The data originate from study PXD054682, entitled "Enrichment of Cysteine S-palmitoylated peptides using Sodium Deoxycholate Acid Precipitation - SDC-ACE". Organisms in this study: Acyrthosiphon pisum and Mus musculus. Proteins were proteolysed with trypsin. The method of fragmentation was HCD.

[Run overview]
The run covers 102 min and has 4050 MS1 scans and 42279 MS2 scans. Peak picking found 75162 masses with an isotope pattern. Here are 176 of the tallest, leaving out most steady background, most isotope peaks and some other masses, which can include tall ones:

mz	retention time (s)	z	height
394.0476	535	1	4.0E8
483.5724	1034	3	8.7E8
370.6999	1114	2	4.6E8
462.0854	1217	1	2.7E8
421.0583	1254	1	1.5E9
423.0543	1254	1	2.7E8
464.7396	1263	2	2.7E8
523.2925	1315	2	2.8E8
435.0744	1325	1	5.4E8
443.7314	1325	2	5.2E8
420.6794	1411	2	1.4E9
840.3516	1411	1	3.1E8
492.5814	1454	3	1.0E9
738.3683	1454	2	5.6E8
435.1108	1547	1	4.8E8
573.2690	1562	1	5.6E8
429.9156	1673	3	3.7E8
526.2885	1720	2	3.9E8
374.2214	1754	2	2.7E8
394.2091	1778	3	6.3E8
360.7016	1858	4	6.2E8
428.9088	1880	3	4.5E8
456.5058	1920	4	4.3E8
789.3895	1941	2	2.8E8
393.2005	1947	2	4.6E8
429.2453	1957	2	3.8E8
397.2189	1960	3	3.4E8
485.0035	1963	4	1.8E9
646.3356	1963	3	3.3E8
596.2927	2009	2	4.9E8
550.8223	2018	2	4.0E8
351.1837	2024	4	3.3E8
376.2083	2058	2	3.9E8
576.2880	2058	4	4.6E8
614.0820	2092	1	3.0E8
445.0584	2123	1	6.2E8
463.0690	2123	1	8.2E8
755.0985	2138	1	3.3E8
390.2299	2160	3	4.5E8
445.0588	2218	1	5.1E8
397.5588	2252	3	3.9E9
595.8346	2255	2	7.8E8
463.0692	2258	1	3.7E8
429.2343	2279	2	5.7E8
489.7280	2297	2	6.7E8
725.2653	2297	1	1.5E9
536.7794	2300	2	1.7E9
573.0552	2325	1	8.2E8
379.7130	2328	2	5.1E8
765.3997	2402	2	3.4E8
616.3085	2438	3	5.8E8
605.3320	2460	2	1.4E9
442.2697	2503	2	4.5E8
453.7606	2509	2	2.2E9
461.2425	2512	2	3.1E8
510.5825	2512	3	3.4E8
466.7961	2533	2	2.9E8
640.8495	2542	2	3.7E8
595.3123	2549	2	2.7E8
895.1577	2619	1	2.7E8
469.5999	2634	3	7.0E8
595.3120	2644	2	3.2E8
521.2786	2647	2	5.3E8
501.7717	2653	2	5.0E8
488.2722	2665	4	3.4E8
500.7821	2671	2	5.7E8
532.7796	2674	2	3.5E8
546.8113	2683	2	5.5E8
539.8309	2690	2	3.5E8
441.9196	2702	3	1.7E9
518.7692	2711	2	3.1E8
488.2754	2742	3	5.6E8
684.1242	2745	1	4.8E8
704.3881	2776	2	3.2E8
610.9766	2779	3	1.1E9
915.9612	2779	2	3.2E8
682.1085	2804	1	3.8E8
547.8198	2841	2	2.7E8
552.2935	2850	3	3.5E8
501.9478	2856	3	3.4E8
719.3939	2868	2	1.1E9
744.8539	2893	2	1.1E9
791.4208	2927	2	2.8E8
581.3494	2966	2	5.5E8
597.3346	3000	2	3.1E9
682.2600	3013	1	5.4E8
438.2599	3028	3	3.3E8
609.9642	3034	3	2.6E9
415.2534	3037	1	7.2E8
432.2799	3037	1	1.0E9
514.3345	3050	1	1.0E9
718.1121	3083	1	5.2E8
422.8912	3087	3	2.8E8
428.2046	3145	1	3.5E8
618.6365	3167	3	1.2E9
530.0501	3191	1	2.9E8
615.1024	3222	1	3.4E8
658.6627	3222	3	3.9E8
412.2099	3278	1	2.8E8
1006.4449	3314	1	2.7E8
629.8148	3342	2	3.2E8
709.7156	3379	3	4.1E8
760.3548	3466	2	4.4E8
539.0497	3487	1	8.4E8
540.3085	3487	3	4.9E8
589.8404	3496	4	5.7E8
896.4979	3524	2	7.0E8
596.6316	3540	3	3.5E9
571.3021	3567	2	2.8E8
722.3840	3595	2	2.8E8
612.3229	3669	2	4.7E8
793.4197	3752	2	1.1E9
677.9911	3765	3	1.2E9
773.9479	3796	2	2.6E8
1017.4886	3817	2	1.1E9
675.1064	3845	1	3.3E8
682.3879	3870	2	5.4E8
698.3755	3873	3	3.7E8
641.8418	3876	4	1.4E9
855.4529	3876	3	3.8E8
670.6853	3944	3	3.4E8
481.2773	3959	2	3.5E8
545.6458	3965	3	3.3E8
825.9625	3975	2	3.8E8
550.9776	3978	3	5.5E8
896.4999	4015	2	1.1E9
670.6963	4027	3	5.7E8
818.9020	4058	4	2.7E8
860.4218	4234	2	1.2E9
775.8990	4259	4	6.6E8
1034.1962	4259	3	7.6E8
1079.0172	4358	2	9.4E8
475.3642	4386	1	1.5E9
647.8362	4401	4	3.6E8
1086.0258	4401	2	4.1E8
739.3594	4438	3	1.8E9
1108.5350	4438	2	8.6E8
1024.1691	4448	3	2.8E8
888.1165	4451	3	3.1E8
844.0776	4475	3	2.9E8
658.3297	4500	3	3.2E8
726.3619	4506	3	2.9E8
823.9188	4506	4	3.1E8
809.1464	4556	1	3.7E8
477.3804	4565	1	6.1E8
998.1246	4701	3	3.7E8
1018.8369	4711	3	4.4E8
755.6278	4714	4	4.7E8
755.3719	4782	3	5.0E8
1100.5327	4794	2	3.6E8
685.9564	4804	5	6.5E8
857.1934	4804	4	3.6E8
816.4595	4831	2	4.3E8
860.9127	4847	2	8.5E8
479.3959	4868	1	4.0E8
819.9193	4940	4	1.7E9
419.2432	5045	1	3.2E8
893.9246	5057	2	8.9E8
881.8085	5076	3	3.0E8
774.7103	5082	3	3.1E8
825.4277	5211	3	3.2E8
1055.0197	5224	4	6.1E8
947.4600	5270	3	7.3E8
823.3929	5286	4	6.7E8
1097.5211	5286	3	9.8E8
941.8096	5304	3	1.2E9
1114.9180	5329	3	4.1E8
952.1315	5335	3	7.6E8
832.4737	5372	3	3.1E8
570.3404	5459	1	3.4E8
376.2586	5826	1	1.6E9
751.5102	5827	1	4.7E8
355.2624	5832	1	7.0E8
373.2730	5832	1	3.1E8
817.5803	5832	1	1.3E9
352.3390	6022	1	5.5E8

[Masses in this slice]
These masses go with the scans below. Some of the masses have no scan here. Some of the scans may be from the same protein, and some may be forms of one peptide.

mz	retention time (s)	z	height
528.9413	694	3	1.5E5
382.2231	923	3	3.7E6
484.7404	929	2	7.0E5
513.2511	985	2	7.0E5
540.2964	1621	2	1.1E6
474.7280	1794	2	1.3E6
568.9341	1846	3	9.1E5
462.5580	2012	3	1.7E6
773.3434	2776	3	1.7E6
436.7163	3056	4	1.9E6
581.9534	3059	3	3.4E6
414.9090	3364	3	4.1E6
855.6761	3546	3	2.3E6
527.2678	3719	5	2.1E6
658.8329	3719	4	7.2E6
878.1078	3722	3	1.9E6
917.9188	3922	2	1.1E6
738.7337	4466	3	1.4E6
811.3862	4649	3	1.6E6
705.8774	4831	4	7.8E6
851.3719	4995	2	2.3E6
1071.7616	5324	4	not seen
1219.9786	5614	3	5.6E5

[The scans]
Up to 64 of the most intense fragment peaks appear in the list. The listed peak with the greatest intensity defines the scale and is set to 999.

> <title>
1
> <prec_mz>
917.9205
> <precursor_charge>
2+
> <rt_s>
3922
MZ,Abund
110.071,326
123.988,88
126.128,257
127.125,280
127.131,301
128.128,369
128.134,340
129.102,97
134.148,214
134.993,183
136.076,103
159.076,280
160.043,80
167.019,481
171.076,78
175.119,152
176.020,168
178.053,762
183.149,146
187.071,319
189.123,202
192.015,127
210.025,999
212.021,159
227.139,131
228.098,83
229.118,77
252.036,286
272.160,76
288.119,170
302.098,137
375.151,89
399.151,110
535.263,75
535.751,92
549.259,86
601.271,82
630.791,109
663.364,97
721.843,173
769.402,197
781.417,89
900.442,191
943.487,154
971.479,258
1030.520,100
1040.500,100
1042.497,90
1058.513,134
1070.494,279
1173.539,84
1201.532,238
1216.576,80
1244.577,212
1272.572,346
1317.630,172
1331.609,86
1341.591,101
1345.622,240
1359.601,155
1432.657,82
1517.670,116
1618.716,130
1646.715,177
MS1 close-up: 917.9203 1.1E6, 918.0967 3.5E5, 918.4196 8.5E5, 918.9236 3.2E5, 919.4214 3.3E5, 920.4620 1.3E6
Assigned peaks: 189.123 y2, 187.071 b2, 302.098 b3, 399.151 b4, 781.417 b7, 1070.494 b9, 535.751 b9++, 1201.532 b10, 601.271 b10++, 1272.572 b11, 1359.601 b12, 1517.670 b14, 1646.715 b15, 1341.591 b12-H2O, 159.076 a2, 1042.497 a9, 1173.539 a10, 1244.577 a11, 1331.609 a12, 1618.716 a15, 288.119 int TGE, 375.151 int STGE, 769.402 int PILRC[Carbamidomethyl]E
Best hit: DADPILRC[Carbamidomethyl]EMASTGEVA
Confidence: 99%
Lower-ranked matches: none
Source protein: Carbamoyl-phosphate synthase [ammonia], mitochondrial (Cps1, Q8C196)

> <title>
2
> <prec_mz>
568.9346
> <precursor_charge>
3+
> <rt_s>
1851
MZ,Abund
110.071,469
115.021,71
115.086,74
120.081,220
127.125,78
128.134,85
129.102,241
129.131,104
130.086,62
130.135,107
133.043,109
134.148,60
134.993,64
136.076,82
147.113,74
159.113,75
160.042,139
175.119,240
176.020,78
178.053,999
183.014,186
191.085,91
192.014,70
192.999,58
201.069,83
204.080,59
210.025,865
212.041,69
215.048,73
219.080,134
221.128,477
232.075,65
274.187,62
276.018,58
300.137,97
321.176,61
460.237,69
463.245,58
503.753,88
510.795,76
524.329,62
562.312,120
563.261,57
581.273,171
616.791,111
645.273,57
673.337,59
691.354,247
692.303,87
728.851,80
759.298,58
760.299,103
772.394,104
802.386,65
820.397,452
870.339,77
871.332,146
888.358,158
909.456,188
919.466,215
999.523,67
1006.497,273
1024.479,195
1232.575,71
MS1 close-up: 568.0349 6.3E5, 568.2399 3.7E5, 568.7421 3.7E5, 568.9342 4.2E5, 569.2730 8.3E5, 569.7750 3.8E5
Assigned peaks: none made
Best hit: not identified

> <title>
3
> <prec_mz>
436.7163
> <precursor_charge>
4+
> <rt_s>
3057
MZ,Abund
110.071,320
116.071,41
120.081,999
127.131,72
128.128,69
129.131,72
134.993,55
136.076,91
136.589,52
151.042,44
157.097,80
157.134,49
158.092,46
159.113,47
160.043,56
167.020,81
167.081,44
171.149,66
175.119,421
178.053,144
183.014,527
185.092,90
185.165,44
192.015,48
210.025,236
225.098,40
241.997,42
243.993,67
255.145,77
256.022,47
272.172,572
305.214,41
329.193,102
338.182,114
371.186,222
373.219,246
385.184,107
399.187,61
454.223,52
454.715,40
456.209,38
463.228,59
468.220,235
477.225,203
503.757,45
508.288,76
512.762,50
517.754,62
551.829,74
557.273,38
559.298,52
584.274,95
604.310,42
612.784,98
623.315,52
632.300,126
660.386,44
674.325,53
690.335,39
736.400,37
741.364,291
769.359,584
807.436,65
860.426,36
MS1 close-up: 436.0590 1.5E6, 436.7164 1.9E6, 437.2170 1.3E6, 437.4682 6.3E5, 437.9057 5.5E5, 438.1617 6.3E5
Assigned peaks: 175.119 y1, 272.172 y2, 136.589 y2++, 373.219 y3, 632.300 b5, 769.359 b6, 385.184 b6++, 477.225 b8++, 584.274 b10++, 612.784 b11++, 158.092 y1-NH3, 255.145 y2-NH3, 559.298 y5-H2O, 674.325 y6-H2O, 860.426 y8-H2O, 468.220 b8-H2O++, 517.754 b9-H2O++, 157.134 a2, 604.310 a5, 741.364 a6, 157.097 int PS-CO, 167.081 int PS-H2O, 185.092 int PS, 399.187 int PSVD, 456.209 int PSVDG, 110.071 Imm-H, 120.081 Imm-F
Best hit: ALRMC[Carbamidomethyl]HPSVDGFTPR
Confidence: 99%
Lower-ranked matches: none
Source protein: Carbamoyl-phosphate synthase [ammonia], mitochondrial (Cps1, Q8C196)

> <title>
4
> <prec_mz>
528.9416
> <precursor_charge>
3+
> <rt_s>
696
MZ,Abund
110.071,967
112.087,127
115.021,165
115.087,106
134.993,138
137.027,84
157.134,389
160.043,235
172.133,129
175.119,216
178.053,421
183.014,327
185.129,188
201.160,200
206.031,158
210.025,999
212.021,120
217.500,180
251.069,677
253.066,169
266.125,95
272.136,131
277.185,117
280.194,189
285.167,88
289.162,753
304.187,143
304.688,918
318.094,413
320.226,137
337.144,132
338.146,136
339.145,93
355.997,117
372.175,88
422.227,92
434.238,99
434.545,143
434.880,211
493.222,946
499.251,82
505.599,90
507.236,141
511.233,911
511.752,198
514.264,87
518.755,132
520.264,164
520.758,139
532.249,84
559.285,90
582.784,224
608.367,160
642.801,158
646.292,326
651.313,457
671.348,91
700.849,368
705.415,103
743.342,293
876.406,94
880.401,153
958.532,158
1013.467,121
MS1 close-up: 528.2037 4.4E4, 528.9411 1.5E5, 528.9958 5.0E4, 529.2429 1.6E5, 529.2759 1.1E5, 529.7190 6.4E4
Assigned peaks: 175.119 y1, 289.162 y2, 532.249 y4, 646.292 y5, 743.342 y6, 372.175 y6++, 880.401 y7, 518.755 y8++, 582.784 y9++, 651.313 y10++, 434.545 y10+++, 700.849 y11++, 185.129 b2, 705.415 b6, 272.136 y2-NH3, 642.801 y10-NH3++, 157.134 a2, 422.227 int HQR, 559.285 int HQRH, 110.071 Imm-H, 112.087 Imm-R-NH3, 434.880 y10+++ isotope
Best hit: ALVHQRHPNQDNR
Confidence: 99%
Lower-ranked matches: none
Source protein: Protein capicua homolog (Cic, Q924A2)

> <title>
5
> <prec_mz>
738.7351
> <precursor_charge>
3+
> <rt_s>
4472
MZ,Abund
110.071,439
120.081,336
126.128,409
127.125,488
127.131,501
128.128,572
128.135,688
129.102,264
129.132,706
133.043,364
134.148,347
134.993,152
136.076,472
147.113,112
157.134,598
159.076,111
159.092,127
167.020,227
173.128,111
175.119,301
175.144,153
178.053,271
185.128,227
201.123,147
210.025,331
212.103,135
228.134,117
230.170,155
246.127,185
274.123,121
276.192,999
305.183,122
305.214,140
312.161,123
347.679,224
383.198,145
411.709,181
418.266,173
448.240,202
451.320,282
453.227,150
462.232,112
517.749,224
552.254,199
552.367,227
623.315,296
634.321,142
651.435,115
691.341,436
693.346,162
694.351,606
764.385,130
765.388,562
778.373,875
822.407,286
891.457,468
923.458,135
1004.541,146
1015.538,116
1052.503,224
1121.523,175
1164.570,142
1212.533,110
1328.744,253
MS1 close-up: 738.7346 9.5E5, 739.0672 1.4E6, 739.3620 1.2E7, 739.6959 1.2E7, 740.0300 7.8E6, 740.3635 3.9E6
Assigned peaks: 147.113 y1, 305.183 y3, 418.266 y4, 1328.744 y12, 1015.538 y20++, 185.128 b2, 129.102 y1-H2O, 201.123 y4-NH3++, 157.134 a2, 133.043 Imm-C(cam)
Best hit: ALGGLGSGIC[Carbamidomethyl]PNKETLIDLGTK
Confidence: 60%
Lower-ranked matches: none
Source protein: Carbamoyl-phosphate synthase [ammonia], mitochondrial (Cps1, Q8C196), if the peptide is right

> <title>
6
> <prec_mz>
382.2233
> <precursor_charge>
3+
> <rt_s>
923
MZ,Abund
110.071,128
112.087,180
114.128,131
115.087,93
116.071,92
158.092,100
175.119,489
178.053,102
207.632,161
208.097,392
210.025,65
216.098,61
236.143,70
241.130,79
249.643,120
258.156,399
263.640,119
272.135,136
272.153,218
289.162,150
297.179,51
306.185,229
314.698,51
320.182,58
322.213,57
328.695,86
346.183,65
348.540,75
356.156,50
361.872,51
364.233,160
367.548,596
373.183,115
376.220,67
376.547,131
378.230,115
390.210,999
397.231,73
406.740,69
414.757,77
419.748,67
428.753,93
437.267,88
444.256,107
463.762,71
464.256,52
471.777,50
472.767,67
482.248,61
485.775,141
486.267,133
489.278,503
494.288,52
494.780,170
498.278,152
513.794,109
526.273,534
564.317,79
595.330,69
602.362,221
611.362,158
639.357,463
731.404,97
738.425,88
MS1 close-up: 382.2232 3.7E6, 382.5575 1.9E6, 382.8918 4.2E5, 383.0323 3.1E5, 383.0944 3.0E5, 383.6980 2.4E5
Assigned peaks: 175.119 y1, 289.162 y2, 390.210 y3, 489.278 y4, 602.362 y5, 731.404 y6, 444.256 y7++, 348.540 y8+++, 258.156 b2, 207.632 b3++, 272.153 b4++, 328.695 b5++, 378.230 b6++, 428.753 b7++, 485.775 b8++, 158.092 y1-NH3, 272.135 y2-NH3, 373.183 y3-NH3, 513.794 y8-NH3++, 241.130 b2-NH3, 397.231 b3-NH3, 526.273 b4-NH3, 263.640 b4-NH3++, 639.357 b5-NH3, 320.182 b5-NH3++, 738.425 b6-NH3, 419.748 b7-H2O++, 376.220 p-H2O+++, 376.547 p-NH3+++, 216.098 int TN, 112.087 Imm-R-NH3
Best hit: TRRELVTNR
Confidence: 99%
Lower-ranked matches: none
Source protein: 2-oxoglutarate dehydrogenase complex component E1 (Ogdh, Q60597)

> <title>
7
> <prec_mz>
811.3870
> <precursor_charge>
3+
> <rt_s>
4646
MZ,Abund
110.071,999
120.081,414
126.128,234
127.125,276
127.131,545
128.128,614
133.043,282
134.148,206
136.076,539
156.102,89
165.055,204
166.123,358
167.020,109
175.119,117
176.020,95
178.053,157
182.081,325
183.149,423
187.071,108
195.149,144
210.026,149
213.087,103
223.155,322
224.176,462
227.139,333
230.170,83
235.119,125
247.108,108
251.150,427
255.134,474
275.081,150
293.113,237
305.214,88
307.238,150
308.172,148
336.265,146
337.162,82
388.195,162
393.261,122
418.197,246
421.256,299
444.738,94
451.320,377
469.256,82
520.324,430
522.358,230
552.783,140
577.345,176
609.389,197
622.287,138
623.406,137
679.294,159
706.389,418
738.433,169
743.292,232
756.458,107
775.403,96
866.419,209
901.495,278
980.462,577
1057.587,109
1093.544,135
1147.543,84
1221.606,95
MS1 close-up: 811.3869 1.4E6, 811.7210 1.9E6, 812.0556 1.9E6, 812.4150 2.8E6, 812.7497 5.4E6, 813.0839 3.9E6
Assigned peaks: 182.081 y1, 743.292 y6, 251.150 b2, 308.172 b3, 421.256 b4, 520.324 b5, 577.345 b6, 706.389 b7, 866.419 b8, 980.462 b9, 1093.544 b10, 1221.606 b11, 293.113 y2-H2O, 679.294 y6-CH4SO, 1147.543 y10-CH4SO, 223.155 a2, 393.261 a4, 469.256 int FALH, 110.071 Imm-H, 120.081 Imm-F, 133.043 Imm-C(cam), 136.076 Imm-Y
Best hit: HLGIVGEC[Carbamidomethyl]NIQFALHPTSM[Oxidation]EY
Confidence: 80%
Lower-ranked matches: HLGIVGEC[Carbamidomethyl]NIQFALHP[Oxidation]TSMEY, probability 20%
Source protein: Carbamoyl-phosphate synthase [ammonia], mitochondrial (Cps1, Q8C196)

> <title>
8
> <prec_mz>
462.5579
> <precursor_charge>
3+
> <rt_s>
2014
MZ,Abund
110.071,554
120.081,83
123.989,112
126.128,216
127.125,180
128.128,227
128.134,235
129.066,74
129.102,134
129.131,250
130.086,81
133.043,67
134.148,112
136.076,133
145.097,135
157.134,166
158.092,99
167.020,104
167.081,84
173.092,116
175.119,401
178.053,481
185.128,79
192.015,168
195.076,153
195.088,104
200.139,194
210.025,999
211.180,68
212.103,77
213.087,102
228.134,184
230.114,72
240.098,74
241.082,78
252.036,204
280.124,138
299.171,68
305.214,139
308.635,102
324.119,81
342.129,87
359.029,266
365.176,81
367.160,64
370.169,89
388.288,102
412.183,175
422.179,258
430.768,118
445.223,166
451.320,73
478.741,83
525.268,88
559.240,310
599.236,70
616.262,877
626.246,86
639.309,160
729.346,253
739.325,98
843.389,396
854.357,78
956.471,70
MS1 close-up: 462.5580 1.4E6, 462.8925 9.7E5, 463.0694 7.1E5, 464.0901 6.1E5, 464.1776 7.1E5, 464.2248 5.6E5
Assigned peaks: 175.119 y1, 422.179 y3, 559.240 y4, 280.124 y4++, 616.262 y5, 308.635 y5++, 729.346 y6, 365.176 y6++, 843.389 y7, 956.471 y8, 478.741 y8++, 158.092 y1-NH3, 599.236 y5-NH3, 240.098 b2-H2O, 241.082 b2-NH3, 342.129 b3-NH3, 412.183 b4-H2O, 525.268 b5-H2O, 639.309 b6-H2O, 230.114 a2, 299.171 int AIN, 110.071 Imm-H, 133.043 Imm-C(cam)
Best hit: QETAINIGHSC[Carbamidomethyl]R
Confidence: 99%
Lower-ranked matches: none
Source protein: Phospholipid-transporting ATPase IA (Atp8a1, P70704)

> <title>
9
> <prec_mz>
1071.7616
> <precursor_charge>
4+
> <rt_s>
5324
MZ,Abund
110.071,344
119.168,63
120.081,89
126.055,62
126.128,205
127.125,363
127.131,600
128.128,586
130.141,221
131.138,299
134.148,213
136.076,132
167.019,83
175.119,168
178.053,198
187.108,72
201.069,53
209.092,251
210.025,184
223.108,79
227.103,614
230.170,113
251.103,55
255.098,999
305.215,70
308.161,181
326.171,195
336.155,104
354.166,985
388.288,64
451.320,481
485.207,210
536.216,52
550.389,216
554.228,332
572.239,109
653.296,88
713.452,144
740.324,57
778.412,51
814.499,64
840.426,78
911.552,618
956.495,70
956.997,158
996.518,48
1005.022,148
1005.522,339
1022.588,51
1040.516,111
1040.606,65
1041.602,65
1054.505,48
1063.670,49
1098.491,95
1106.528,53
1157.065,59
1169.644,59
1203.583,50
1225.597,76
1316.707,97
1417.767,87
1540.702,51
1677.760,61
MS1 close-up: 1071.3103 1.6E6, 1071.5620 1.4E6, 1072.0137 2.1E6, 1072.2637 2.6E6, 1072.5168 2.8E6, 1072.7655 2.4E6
Assigned peaks: none made
Best hit: not identified

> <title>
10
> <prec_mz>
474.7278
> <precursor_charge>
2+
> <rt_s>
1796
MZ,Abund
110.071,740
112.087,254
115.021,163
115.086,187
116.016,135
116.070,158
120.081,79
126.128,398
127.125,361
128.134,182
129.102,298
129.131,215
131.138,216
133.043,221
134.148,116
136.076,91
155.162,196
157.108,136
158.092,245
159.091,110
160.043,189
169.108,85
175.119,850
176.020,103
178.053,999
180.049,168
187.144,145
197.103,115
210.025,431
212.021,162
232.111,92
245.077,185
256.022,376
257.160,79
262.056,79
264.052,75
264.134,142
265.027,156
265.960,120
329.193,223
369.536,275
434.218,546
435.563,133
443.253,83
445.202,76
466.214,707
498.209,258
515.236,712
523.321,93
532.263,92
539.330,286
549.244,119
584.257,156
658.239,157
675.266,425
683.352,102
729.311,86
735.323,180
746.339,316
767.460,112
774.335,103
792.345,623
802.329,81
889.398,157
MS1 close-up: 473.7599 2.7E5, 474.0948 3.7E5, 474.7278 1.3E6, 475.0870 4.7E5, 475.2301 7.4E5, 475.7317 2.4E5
Assigned peaks: 175.119 y1, 434.218 y3, 549.244 y4, 735.323 y5, 792.345 y6, 515.236 b4, 675.266 b5, 774.335 b6, 157.108 y1-H2O, 158.092 y1-NH3, 257.160 y2-NH3, 197.103 b2-NH3, 498.209 b4-NH3, 658.239 b5-NH3, 746.339 a6, 466.214 p-NH3++, 112.087 Imm-R-NH3, 133.043 Imm-C(cam), 159.091 Imm-W
Best hit: RGWDC[Carbamidomethyl]VR
Confidence: 99%
Lower-ranked matches: none
Source protein: Kunitz-type protease inhibitor 1 (Spint1, Q9R097)

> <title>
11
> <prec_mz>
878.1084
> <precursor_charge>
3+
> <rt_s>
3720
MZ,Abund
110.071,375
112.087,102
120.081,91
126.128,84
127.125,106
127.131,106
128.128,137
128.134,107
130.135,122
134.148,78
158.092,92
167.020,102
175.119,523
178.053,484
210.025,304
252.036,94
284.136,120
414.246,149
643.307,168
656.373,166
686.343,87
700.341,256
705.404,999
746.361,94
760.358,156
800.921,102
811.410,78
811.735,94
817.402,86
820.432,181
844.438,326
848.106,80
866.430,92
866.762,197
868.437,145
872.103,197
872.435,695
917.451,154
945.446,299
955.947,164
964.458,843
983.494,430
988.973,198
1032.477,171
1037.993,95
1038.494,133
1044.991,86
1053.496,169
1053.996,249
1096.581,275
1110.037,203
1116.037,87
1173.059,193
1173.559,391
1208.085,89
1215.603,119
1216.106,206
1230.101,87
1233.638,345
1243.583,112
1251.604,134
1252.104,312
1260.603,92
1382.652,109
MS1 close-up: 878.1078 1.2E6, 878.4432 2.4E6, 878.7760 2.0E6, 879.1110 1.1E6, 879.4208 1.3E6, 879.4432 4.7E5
Assigned peaks: 175.119 y1, 705.404 y6, 820.432 y7, 983.494 y8, 1096.581 y9, 1233.638 y10, 800.921 y13++, 844.438 y14++, 988.973 y16++, 1053.496 y17++, 1110.037 y18++, 414.246 b4, 656.373 b6, 945.446 b8, 1032.477 b9, 1243.583 b11, 700.341 b12++, 964.458 b16++, 1037.993 b17++, 1116.037 b19++, 1173.059 b20++, 158.092 y1-NH3, 1044.991 y17-NH3++, 1208.085 y20-NH3++, 1251.604 y21-NH3++, 1382.652 b12-NH3, 760.358 b13-NH3++, 955.947 b16-NH3++, 917.451 a8, 872.103 p-H2O+++, 872.435 p-NH3+++, 110.071 Imm-H, 112.087 Imm-R-NH3, 120.081 Imm-F, 1038.494 b17++ isotope, 1053.996 y17++ isotope, 1173.559 b20++ isotope, 1252.104 y21-NH3++ isotope
Best hit: ISGRIEC[Carbamidomethyl]ESPNRHLYDFVGNIR
Confidence: 99%
Lower-ranked matches: none
Source protein: Phospholipid-transporting ATPase IA (Atp8a1, P70704)

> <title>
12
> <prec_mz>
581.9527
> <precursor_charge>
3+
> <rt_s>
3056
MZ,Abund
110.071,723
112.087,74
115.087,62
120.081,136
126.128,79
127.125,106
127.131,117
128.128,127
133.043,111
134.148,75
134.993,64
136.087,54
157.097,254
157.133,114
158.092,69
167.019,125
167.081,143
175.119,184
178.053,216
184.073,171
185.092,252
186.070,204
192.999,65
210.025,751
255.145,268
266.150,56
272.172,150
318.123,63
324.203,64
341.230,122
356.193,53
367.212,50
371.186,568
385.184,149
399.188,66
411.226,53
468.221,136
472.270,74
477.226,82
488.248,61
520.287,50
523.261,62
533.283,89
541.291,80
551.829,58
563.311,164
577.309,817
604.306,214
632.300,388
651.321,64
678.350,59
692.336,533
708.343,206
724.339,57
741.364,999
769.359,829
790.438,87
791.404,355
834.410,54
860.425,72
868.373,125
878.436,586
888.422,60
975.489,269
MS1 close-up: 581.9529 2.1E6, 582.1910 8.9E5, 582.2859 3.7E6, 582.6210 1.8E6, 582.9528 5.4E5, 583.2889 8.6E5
Same neutral mass as scan 3, in a different charge state and at about the same time. Shared peaks include scan 3's b5, b6, b6++, b8++, y1 and y2.
Assigned peaks: 175.119 y1, 272.172 y2, 520.287 y4, 577.309 y5, 692.336 y6, 791.404 y7, 878.436 y8, 975.489 y9, 488.248 y9++, 341.230 b3, 472.270 b4, 632.300 b5, 769.359 b6, 385.184 b6++, 477.226 b8++, 158.092 y1-NH3, 255.145 y2-NH3, 356.193 y3-NH3, 860.425 y8-H2O, 324.203 b3-NH3, 468.221 b8-H2O++, 157.133 a2, 604.306 a5, 741.364 a6, 157.097 int PS-CO, 167.081 int PS-H2O, 185.092 int PS, 399.188 int PSVD, 110.071 Imm-H, 112.087 Imm-R-NH3, 120.081 Imm-F, 133.043 Imm-C(cam)
Best hit: ALRMC[Carbamidomethyl]HPSVDGFTPR
Confidence: 99%
Lower-ranked matches: none
Source protein: Carbamoyl-phosphate synthase [ammonia], mitochondrial (Cps1, Q8C196)

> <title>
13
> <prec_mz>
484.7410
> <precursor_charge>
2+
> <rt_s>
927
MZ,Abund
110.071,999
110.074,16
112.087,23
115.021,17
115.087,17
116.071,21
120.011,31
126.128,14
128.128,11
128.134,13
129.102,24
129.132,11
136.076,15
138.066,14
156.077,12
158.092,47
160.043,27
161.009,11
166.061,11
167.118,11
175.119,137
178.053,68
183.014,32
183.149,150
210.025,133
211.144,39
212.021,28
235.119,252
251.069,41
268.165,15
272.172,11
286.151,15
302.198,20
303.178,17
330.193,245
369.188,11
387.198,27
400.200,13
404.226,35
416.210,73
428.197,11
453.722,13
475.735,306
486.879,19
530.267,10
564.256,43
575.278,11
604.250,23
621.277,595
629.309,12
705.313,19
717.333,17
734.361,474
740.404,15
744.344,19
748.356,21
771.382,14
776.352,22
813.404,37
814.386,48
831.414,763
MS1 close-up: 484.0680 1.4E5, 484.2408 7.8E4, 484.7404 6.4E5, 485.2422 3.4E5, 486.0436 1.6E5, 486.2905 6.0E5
Assigned peaks: 175.119 y1, 303.178 y3, 404.226 y4, 564.256 y5, 621.277 y6, 734.361 y7, 831.414 y8, 416.210 y8++, 235.119 b2, 158.092 y1-NH3, 286.151 y3-NH3, 387.198 y4-NH3, 604.250 y6-NH3, 717.333 y7-NH3, 813.404 y8-H2O, 814.386 y8-NH3, 330.193 b3-H2O, 705.313 b7-H2O, 776.352 b8-H2O, 475.735 p-H2O++, 183.149 int PL-CO, 211.144 int PL, 268.165 int PLG, 428.197 int PLGC[Carbamidomethyl], 110.071 Imm-H, 112.087 Imm-R-NH3
Best hit: HPLGC[Carbamidomethyl]TGAR
Confidence: 99%
Lower-ranked matches: none
Source protein: 3-ketoacyl-CoA thiolase A, peroxisomal (Acaa1a, Q921H8) (or a close relative)

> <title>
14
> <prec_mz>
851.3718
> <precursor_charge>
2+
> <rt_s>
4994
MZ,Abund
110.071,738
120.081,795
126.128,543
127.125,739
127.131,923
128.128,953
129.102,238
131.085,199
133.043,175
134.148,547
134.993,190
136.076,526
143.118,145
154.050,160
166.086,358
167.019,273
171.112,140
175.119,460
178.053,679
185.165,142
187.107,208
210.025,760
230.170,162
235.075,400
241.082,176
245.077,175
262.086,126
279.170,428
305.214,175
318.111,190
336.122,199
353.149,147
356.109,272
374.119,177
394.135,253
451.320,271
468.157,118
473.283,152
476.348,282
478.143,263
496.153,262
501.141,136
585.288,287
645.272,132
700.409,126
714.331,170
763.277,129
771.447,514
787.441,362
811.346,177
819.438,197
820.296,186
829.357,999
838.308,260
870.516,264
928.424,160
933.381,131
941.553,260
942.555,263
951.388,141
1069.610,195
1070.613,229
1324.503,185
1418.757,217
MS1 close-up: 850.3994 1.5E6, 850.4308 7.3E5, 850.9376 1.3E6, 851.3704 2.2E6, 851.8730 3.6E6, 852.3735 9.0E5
Assigned peaks: 166.086 y1, 279.170 y2, 235.075 b2, 336.122 b3, 496.153 b4, 838.308 b8, 951.388 b9, 1324.503 b12, 318.111 b3-H2O, 478.143 b4-H2O, 763.277 b7-H2O, 820.296 b8-H2O, 933.381 b9-H2O, 468.157 a4, 120.081 Imm-F, 133.043 Imm-C(cam)
Best hit: SM[Oxidation]TC[Carbamidomethyl]PSTGLEEDVLF
Confidence: 99%
Lower-ranked matches: none
Source protein: 2-oxoglutarate dehydrogenase complex component E1 (Ogdh, Q60597)

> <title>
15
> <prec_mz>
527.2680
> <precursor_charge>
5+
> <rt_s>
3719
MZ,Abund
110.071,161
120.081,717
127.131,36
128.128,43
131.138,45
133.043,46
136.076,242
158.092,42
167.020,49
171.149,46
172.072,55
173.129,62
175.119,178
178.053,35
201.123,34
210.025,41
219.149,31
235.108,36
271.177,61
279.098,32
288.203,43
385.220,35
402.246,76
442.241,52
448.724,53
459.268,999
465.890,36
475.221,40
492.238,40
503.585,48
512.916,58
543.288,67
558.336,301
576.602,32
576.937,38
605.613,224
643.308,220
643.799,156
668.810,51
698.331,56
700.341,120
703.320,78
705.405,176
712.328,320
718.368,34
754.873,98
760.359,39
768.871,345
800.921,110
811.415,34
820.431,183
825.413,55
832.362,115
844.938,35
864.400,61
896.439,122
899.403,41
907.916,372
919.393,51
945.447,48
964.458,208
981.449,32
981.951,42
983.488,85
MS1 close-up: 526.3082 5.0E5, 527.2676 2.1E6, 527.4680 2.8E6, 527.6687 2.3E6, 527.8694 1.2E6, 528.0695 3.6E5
Same neutral mass as scan 11, in a different charge state and at about the same time. Shared peaks include that scan's b8, b12++, b16++, y1, y6, y7, y8 and y13++.
Assigned peaks: 175.119 y1, 288.203 y2, 402.246 y3, 459.268 y4, 558.336 y5, 705.405 y6, 820.431 y7, 983.488 y8, 800.921 y13++, 201.123 b2, 945.447 b8, 700.341 b12++, 768.871 b13++, 512.916 b13+++, 825.413 b14++, 964.458 b16++, 643.308 b16+++, 158.092 y1-NH3, 271.177 y2-NH3, 385.220 y3-NH3, 442.241 y4-NH3, 760.359 b13-NH3++, 173.129 a2, 172.072 int GN, 279.098 int YD, 110.071 Imm-H, 120.081 Imm-F, 133.043 Imm-C(cam), 136.076 Imm-Y
Best hit: ISGRIEC[Carbamidomethyl]ESPNRHLYDFVGNIR
Confidence: 99%
Lower-ranked matches: none
Source protein: Phospholipid-transporting ATPase IA (Atp8a1, P70704)

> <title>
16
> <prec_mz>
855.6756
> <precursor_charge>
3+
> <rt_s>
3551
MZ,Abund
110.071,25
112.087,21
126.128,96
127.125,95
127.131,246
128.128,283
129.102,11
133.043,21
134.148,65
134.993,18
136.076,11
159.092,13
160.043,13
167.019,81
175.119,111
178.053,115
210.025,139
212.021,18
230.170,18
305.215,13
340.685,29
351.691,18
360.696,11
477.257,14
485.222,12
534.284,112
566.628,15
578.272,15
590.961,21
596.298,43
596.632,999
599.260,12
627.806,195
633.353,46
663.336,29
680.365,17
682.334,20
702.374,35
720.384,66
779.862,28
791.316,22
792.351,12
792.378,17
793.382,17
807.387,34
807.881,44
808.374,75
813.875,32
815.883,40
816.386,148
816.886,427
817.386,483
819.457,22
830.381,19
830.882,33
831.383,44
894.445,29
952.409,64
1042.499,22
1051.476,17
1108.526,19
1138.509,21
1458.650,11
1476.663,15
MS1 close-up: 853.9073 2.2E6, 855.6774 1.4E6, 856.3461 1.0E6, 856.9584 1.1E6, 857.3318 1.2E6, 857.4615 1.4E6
Assigned peaks: none made
Best hit: unidentified

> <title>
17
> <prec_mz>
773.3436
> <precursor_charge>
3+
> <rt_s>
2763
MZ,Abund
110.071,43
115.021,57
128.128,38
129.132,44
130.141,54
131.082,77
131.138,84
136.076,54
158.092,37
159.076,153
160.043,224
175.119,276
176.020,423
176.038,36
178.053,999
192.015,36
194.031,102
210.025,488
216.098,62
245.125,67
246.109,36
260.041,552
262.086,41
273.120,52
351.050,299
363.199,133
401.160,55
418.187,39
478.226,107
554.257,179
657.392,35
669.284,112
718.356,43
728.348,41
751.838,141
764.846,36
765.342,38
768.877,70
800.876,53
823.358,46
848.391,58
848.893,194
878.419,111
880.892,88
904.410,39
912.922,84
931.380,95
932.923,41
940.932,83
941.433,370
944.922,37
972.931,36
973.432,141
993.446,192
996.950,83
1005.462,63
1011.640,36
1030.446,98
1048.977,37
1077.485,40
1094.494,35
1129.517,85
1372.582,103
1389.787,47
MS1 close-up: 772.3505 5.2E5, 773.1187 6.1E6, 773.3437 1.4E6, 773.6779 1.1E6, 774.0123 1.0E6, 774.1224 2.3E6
Assigned peaks: 175.119 y1, 363.199 y3, 478.226 y4, 972.931 y16++, 159.076 b2, 246.109 b3, 158.092 y1-NH3, 245.125 y2-NH3, 823.358 y7-CH4SO, 940.932 y16-CH4SO++, 131.082 a2
Best hit: TGSQGQC[Carbamidomethyl]TQVRVEFM[Oxidation]DDTSR
Confidence: 80%
Lower-ranked matches: none
Source protein: Small ribosomal subunit protein eS28 (Rps28, P62858), if the peptide is right
Looks chimeric with: TC[Carbamidomethyl]RVVFDDTYDR, charge 2, m/z 773.85; its peaks: 262.086 b2, 418.187 b3, 554.257 y4, 669.284 y5, 878.419 b7, 931.380 y7, 993.446 b8, 1030.446 y8, 1094.494 b9, 1129.517 y9, 1372.582 b11

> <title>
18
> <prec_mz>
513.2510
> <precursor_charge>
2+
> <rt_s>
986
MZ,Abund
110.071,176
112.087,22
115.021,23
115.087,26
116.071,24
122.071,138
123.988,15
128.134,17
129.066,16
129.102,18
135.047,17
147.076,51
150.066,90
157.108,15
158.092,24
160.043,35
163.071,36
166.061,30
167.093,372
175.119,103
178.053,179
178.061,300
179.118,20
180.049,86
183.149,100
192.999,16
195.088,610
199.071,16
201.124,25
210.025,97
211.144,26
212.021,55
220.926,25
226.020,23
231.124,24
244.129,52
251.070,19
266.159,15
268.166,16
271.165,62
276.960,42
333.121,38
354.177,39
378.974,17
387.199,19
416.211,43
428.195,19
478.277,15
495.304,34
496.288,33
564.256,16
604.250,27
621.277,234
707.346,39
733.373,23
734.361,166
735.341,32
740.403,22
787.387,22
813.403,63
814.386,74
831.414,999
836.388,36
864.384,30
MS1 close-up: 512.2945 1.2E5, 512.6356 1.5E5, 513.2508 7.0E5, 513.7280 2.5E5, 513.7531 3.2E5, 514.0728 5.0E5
Against scan 13, the neutral mass is about 57.02 Da heavier. Shared peaks include scan 13's y1, y5, y6, y7, y8 and y8++.
Assigned peaks: 175.119 y1, 564.256 y5, 621.277 y6, 734.361 y7, 831.414 y8, 416.211 y8++, 195.088 b2, 157.108 y1-H2O, 158.092 y1-NH3, 387.199 y4-NH3, 604.250 y6-NH3, 813.403 y8-H2O, 814.386 y8-NH3, 167.093 a2, 129.066 int GA, 183.149 int PL-CO, 211.144 int PL, 268.166 int PLG, 428.195 int PLGC[Carbamidomethyl], 110.071 Imm-H, 112.087 Imm-R-NH3
Best hit: GHPLGC[Carbamidomethyl]TGAR
Confidence: 99%
Lower-ranked matches: none
Source protein: 3-ketoacyl-CoA thiolase A, peroxisomal (Acaa1a, Q921H8) (or a close relative)

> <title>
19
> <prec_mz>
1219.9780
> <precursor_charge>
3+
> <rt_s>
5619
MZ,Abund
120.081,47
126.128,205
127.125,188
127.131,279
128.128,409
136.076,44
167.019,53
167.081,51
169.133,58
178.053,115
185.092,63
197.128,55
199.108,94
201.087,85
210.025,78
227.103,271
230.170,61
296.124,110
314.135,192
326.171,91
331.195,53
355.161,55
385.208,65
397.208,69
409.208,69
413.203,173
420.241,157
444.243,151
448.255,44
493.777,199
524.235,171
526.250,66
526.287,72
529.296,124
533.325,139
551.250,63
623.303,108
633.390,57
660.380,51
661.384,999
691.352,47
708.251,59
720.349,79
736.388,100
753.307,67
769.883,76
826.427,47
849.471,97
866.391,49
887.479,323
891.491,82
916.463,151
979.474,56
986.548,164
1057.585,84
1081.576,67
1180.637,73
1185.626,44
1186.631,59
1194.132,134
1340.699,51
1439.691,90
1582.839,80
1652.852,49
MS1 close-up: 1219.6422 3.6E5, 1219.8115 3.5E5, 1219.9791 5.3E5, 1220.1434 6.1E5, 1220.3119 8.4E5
Assigned peaks: 444.243 y8++, 986.548 y9, 493.777 y9++, 201.087 b2, 397.208 b4, 887.479 b10
Best hit: EAPVAPAPGPAPAPPPGQKPAGEAVAGSGSGVLSRPASEK picked at isotope +1
Confidence: 45%
Lower-ranked matches: RESASVPAAPTSAPATSAAVTSVSVPATAPVAAPARAGGR, probability 10%
Source protein: Protein bassoon (Bsn, O88737), if the peptide is right

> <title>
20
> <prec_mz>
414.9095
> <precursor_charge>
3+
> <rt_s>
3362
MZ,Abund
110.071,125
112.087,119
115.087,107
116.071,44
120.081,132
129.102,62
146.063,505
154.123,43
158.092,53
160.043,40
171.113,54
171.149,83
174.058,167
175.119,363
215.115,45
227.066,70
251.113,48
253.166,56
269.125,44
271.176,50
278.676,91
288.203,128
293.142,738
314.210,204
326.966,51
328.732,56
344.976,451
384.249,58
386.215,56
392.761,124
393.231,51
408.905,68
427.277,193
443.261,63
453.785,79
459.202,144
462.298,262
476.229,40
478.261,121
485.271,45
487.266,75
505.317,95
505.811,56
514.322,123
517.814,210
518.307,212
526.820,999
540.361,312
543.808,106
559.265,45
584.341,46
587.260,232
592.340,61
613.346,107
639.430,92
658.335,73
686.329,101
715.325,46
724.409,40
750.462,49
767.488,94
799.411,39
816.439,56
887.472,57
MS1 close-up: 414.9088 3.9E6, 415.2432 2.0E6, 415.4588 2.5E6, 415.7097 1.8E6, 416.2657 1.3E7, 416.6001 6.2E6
Assigned peaks: 175.119 y1, 288.203 y2, 328.732 y5++, 392.761 y6++, 314.210 y7+++, 174.058 b1, 459.202 b3, 587.260 b4, 686.329 b5, 799.411 b6, 478.261 b7++, 158.092 y1-NH3, 271.176 y2-NH3, 427.277 y3-NH3, 540.361 y4-NH3, 639.430 y5-NH3, 767.488 y6-NH3, 384.249 y6-NH3++, 462.298 y7-NH3++, 526.820 y8-NH3++, 146.063 a1, 559.265 a4, 658.335 a5, 408.905 p-H2O+++, 112.087 Imm-R-NH3
Best hit: [Acetyl]-MERQVLRLR
Confidence: 99%
Lower-ranked matches: none
Source protein: Aldehyde dehydrogenase family 3 member A2 (Aldh3a2, P47740)

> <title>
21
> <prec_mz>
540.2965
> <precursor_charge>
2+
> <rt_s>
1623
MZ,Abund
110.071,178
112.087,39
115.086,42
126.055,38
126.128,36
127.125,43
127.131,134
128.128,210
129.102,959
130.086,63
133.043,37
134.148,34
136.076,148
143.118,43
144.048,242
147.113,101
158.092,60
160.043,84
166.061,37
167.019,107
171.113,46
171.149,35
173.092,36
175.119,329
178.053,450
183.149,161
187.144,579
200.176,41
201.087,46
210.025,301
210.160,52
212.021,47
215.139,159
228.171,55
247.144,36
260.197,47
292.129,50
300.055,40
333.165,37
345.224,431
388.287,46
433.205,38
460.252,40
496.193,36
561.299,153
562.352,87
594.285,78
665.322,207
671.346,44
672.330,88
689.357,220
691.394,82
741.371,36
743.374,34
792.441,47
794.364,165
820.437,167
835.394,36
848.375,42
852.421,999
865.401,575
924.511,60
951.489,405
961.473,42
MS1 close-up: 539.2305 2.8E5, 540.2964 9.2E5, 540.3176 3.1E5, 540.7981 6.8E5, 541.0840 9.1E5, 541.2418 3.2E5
Assigned peaks: 175.119 y1, 345.224 y3, 460.252 y4, 561.299 y5, 689.357 y6, 852.421 y7, 951.489 y8, 228.171 b2, 158.092 y1-NH3, 671.346 y6-H2O, 672.330 y6-NH3, 835.394 y7-NH3, 210.160 b2-H2O, 200.176 a2, 112.087 Imm-R-NH3, 136.076 Imm-Y
Best hit: KVYQTDGLR
Confidence: 99%
Lower-ranked matches: none
Source protein: Solute carrier family 25 member 36 (Slc25a36, Q922G0)

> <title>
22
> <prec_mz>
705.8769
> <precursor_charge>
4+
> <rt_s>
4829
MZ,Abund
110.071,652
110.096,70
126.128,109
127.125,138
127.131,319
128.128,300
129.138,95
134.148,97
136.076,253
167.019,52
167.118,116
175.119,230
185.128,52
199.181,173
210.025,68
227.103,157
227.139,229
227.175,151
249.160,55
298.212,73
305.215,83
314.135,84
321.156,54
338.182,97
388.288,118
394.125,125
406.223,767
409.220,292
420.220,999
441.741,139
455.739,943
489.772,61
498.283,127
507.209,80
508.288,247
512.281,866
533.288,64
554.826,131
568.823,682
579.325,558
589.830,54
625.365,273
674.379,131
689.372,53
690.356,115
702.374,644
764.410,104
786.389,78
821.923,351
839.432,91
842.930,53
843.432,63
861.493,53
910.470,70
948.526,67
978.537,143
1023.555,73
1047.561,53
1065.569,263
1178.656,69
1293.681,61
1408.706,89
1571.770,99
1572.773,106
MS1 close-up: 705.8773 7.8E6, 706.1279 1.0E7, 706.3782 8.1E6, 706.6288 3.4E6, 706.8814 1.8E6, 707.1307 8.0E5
Assigned peaks: none made
Best hit: unknown

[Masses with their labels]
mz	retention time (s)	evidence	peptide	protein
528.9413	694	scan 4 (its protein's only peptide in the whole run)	ALVHQRHPNQDNR	Cic (rests on one peptide)
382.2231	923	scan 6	TRRELVTNR	Ogdh
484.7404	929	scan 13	HPLGC[Carbamidomethyl]TGAR	Acaa1a (or a close relative)
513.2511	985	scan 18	GHPLGC[Carbamidomethyl]TGAR	Acaa1a (or a close relative)
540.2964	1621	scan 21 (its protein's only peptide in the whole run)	KVYQTDGLR	Slc25a36 (rests on one peptide)
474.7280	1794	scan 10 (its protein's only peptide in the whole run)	RGWDC[Carbamidomethyl]VR	Spint1 (rests on one peptide)
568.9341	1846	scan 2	unknown	-
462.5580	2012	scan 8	QETAINIGHSC[Carbamidomethyl]R	Atp8a1
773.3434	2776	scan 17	TGSQGQC[Carbamidomethyl]TQVRVEFM[Oxidation]DDTSR (uncertain)	Rps28, if the peptide is right
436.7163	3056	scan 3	ALRMC[Carbamidomethyl]HPSVDGFTPR	Cps1
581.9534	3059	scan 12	ALRMC[Carbamidomethyl]HPSVDGFTPR	Cps1
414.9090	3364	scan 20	[Acetyl]-MERQVLRLR	Aldh3a2
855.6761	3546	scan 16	unknown	-
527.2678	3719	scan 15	ISGRIEC[Carbamidomethyl]ESPNRHLYDFVGNIR	Atp8a1
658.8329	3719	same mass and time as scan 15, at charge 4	ISGRIEC[Carbamidomethyl]ESPNRHLYDFVGNIR	Atp8a1
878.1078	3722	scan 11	ISGRIEC[Carbamidomethyl]ESPNRHLYDFVGNIR	Atp8a1
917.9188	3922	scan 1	DADPILRC[Carbamidomethyl]EMASTGEVA	Cps1
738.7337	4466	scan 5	ALGGLGSGIC[Carbamidomethyl]PNKETLIDLGTK (uncertain)	Cps1, if the peptide is right
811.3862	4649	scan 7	HLGIVGEC[Carbamidomethyl]NIQFALHPTSM[Oxidation]EY (site uncertain)	Cps1
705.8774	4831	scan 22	unknown	-
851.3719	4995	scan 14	SM[Oxidation]TC[Carbamidomethyl]PSTGLEEDVLF	Ogdh
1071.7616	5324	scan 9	unknown	-
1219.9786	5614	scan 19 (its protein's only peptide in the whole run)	EAPVAPAPGPAPAPPPGQKPAGEAVAGSGSGVLSRPASEK picked at isotope +1 (only a guess)	Bsn, if the peptide is right (rests on one peptide)

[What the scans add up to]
- Scans 1, 3, 7 and 12: 3 peptides of Carbamoyl-phosphate synthase [ammonia], mitochondrial (Cps1, Q8C196). These scans cover residues 690-710, 812-826 and 1320-1336 of its 1500 residues. Scan 5 may belong here too.
- Scans 6 and 14: 2 peptides of 2-oxoglutarate dehydrogenase complex component E1 (Ogdh, Q60597). These scans cover residues 601-615 and 641-649 of its 1023 residues.
- Scans 8, 11 and 15: 2 peptides of Phospholipid-transporting ATPase IA (Atp8a1, P70704). These scans cover residues 215-236 and 689-700 of its 1164 residues.
- Scans 13 and 18: 2 peptides of 3-ketoacyl-CoA thiolase A, peroxisomal (Acaa1a, Q921H8). These scans cover residues 376-385 of its 424 residues. Each could also come from a close relative.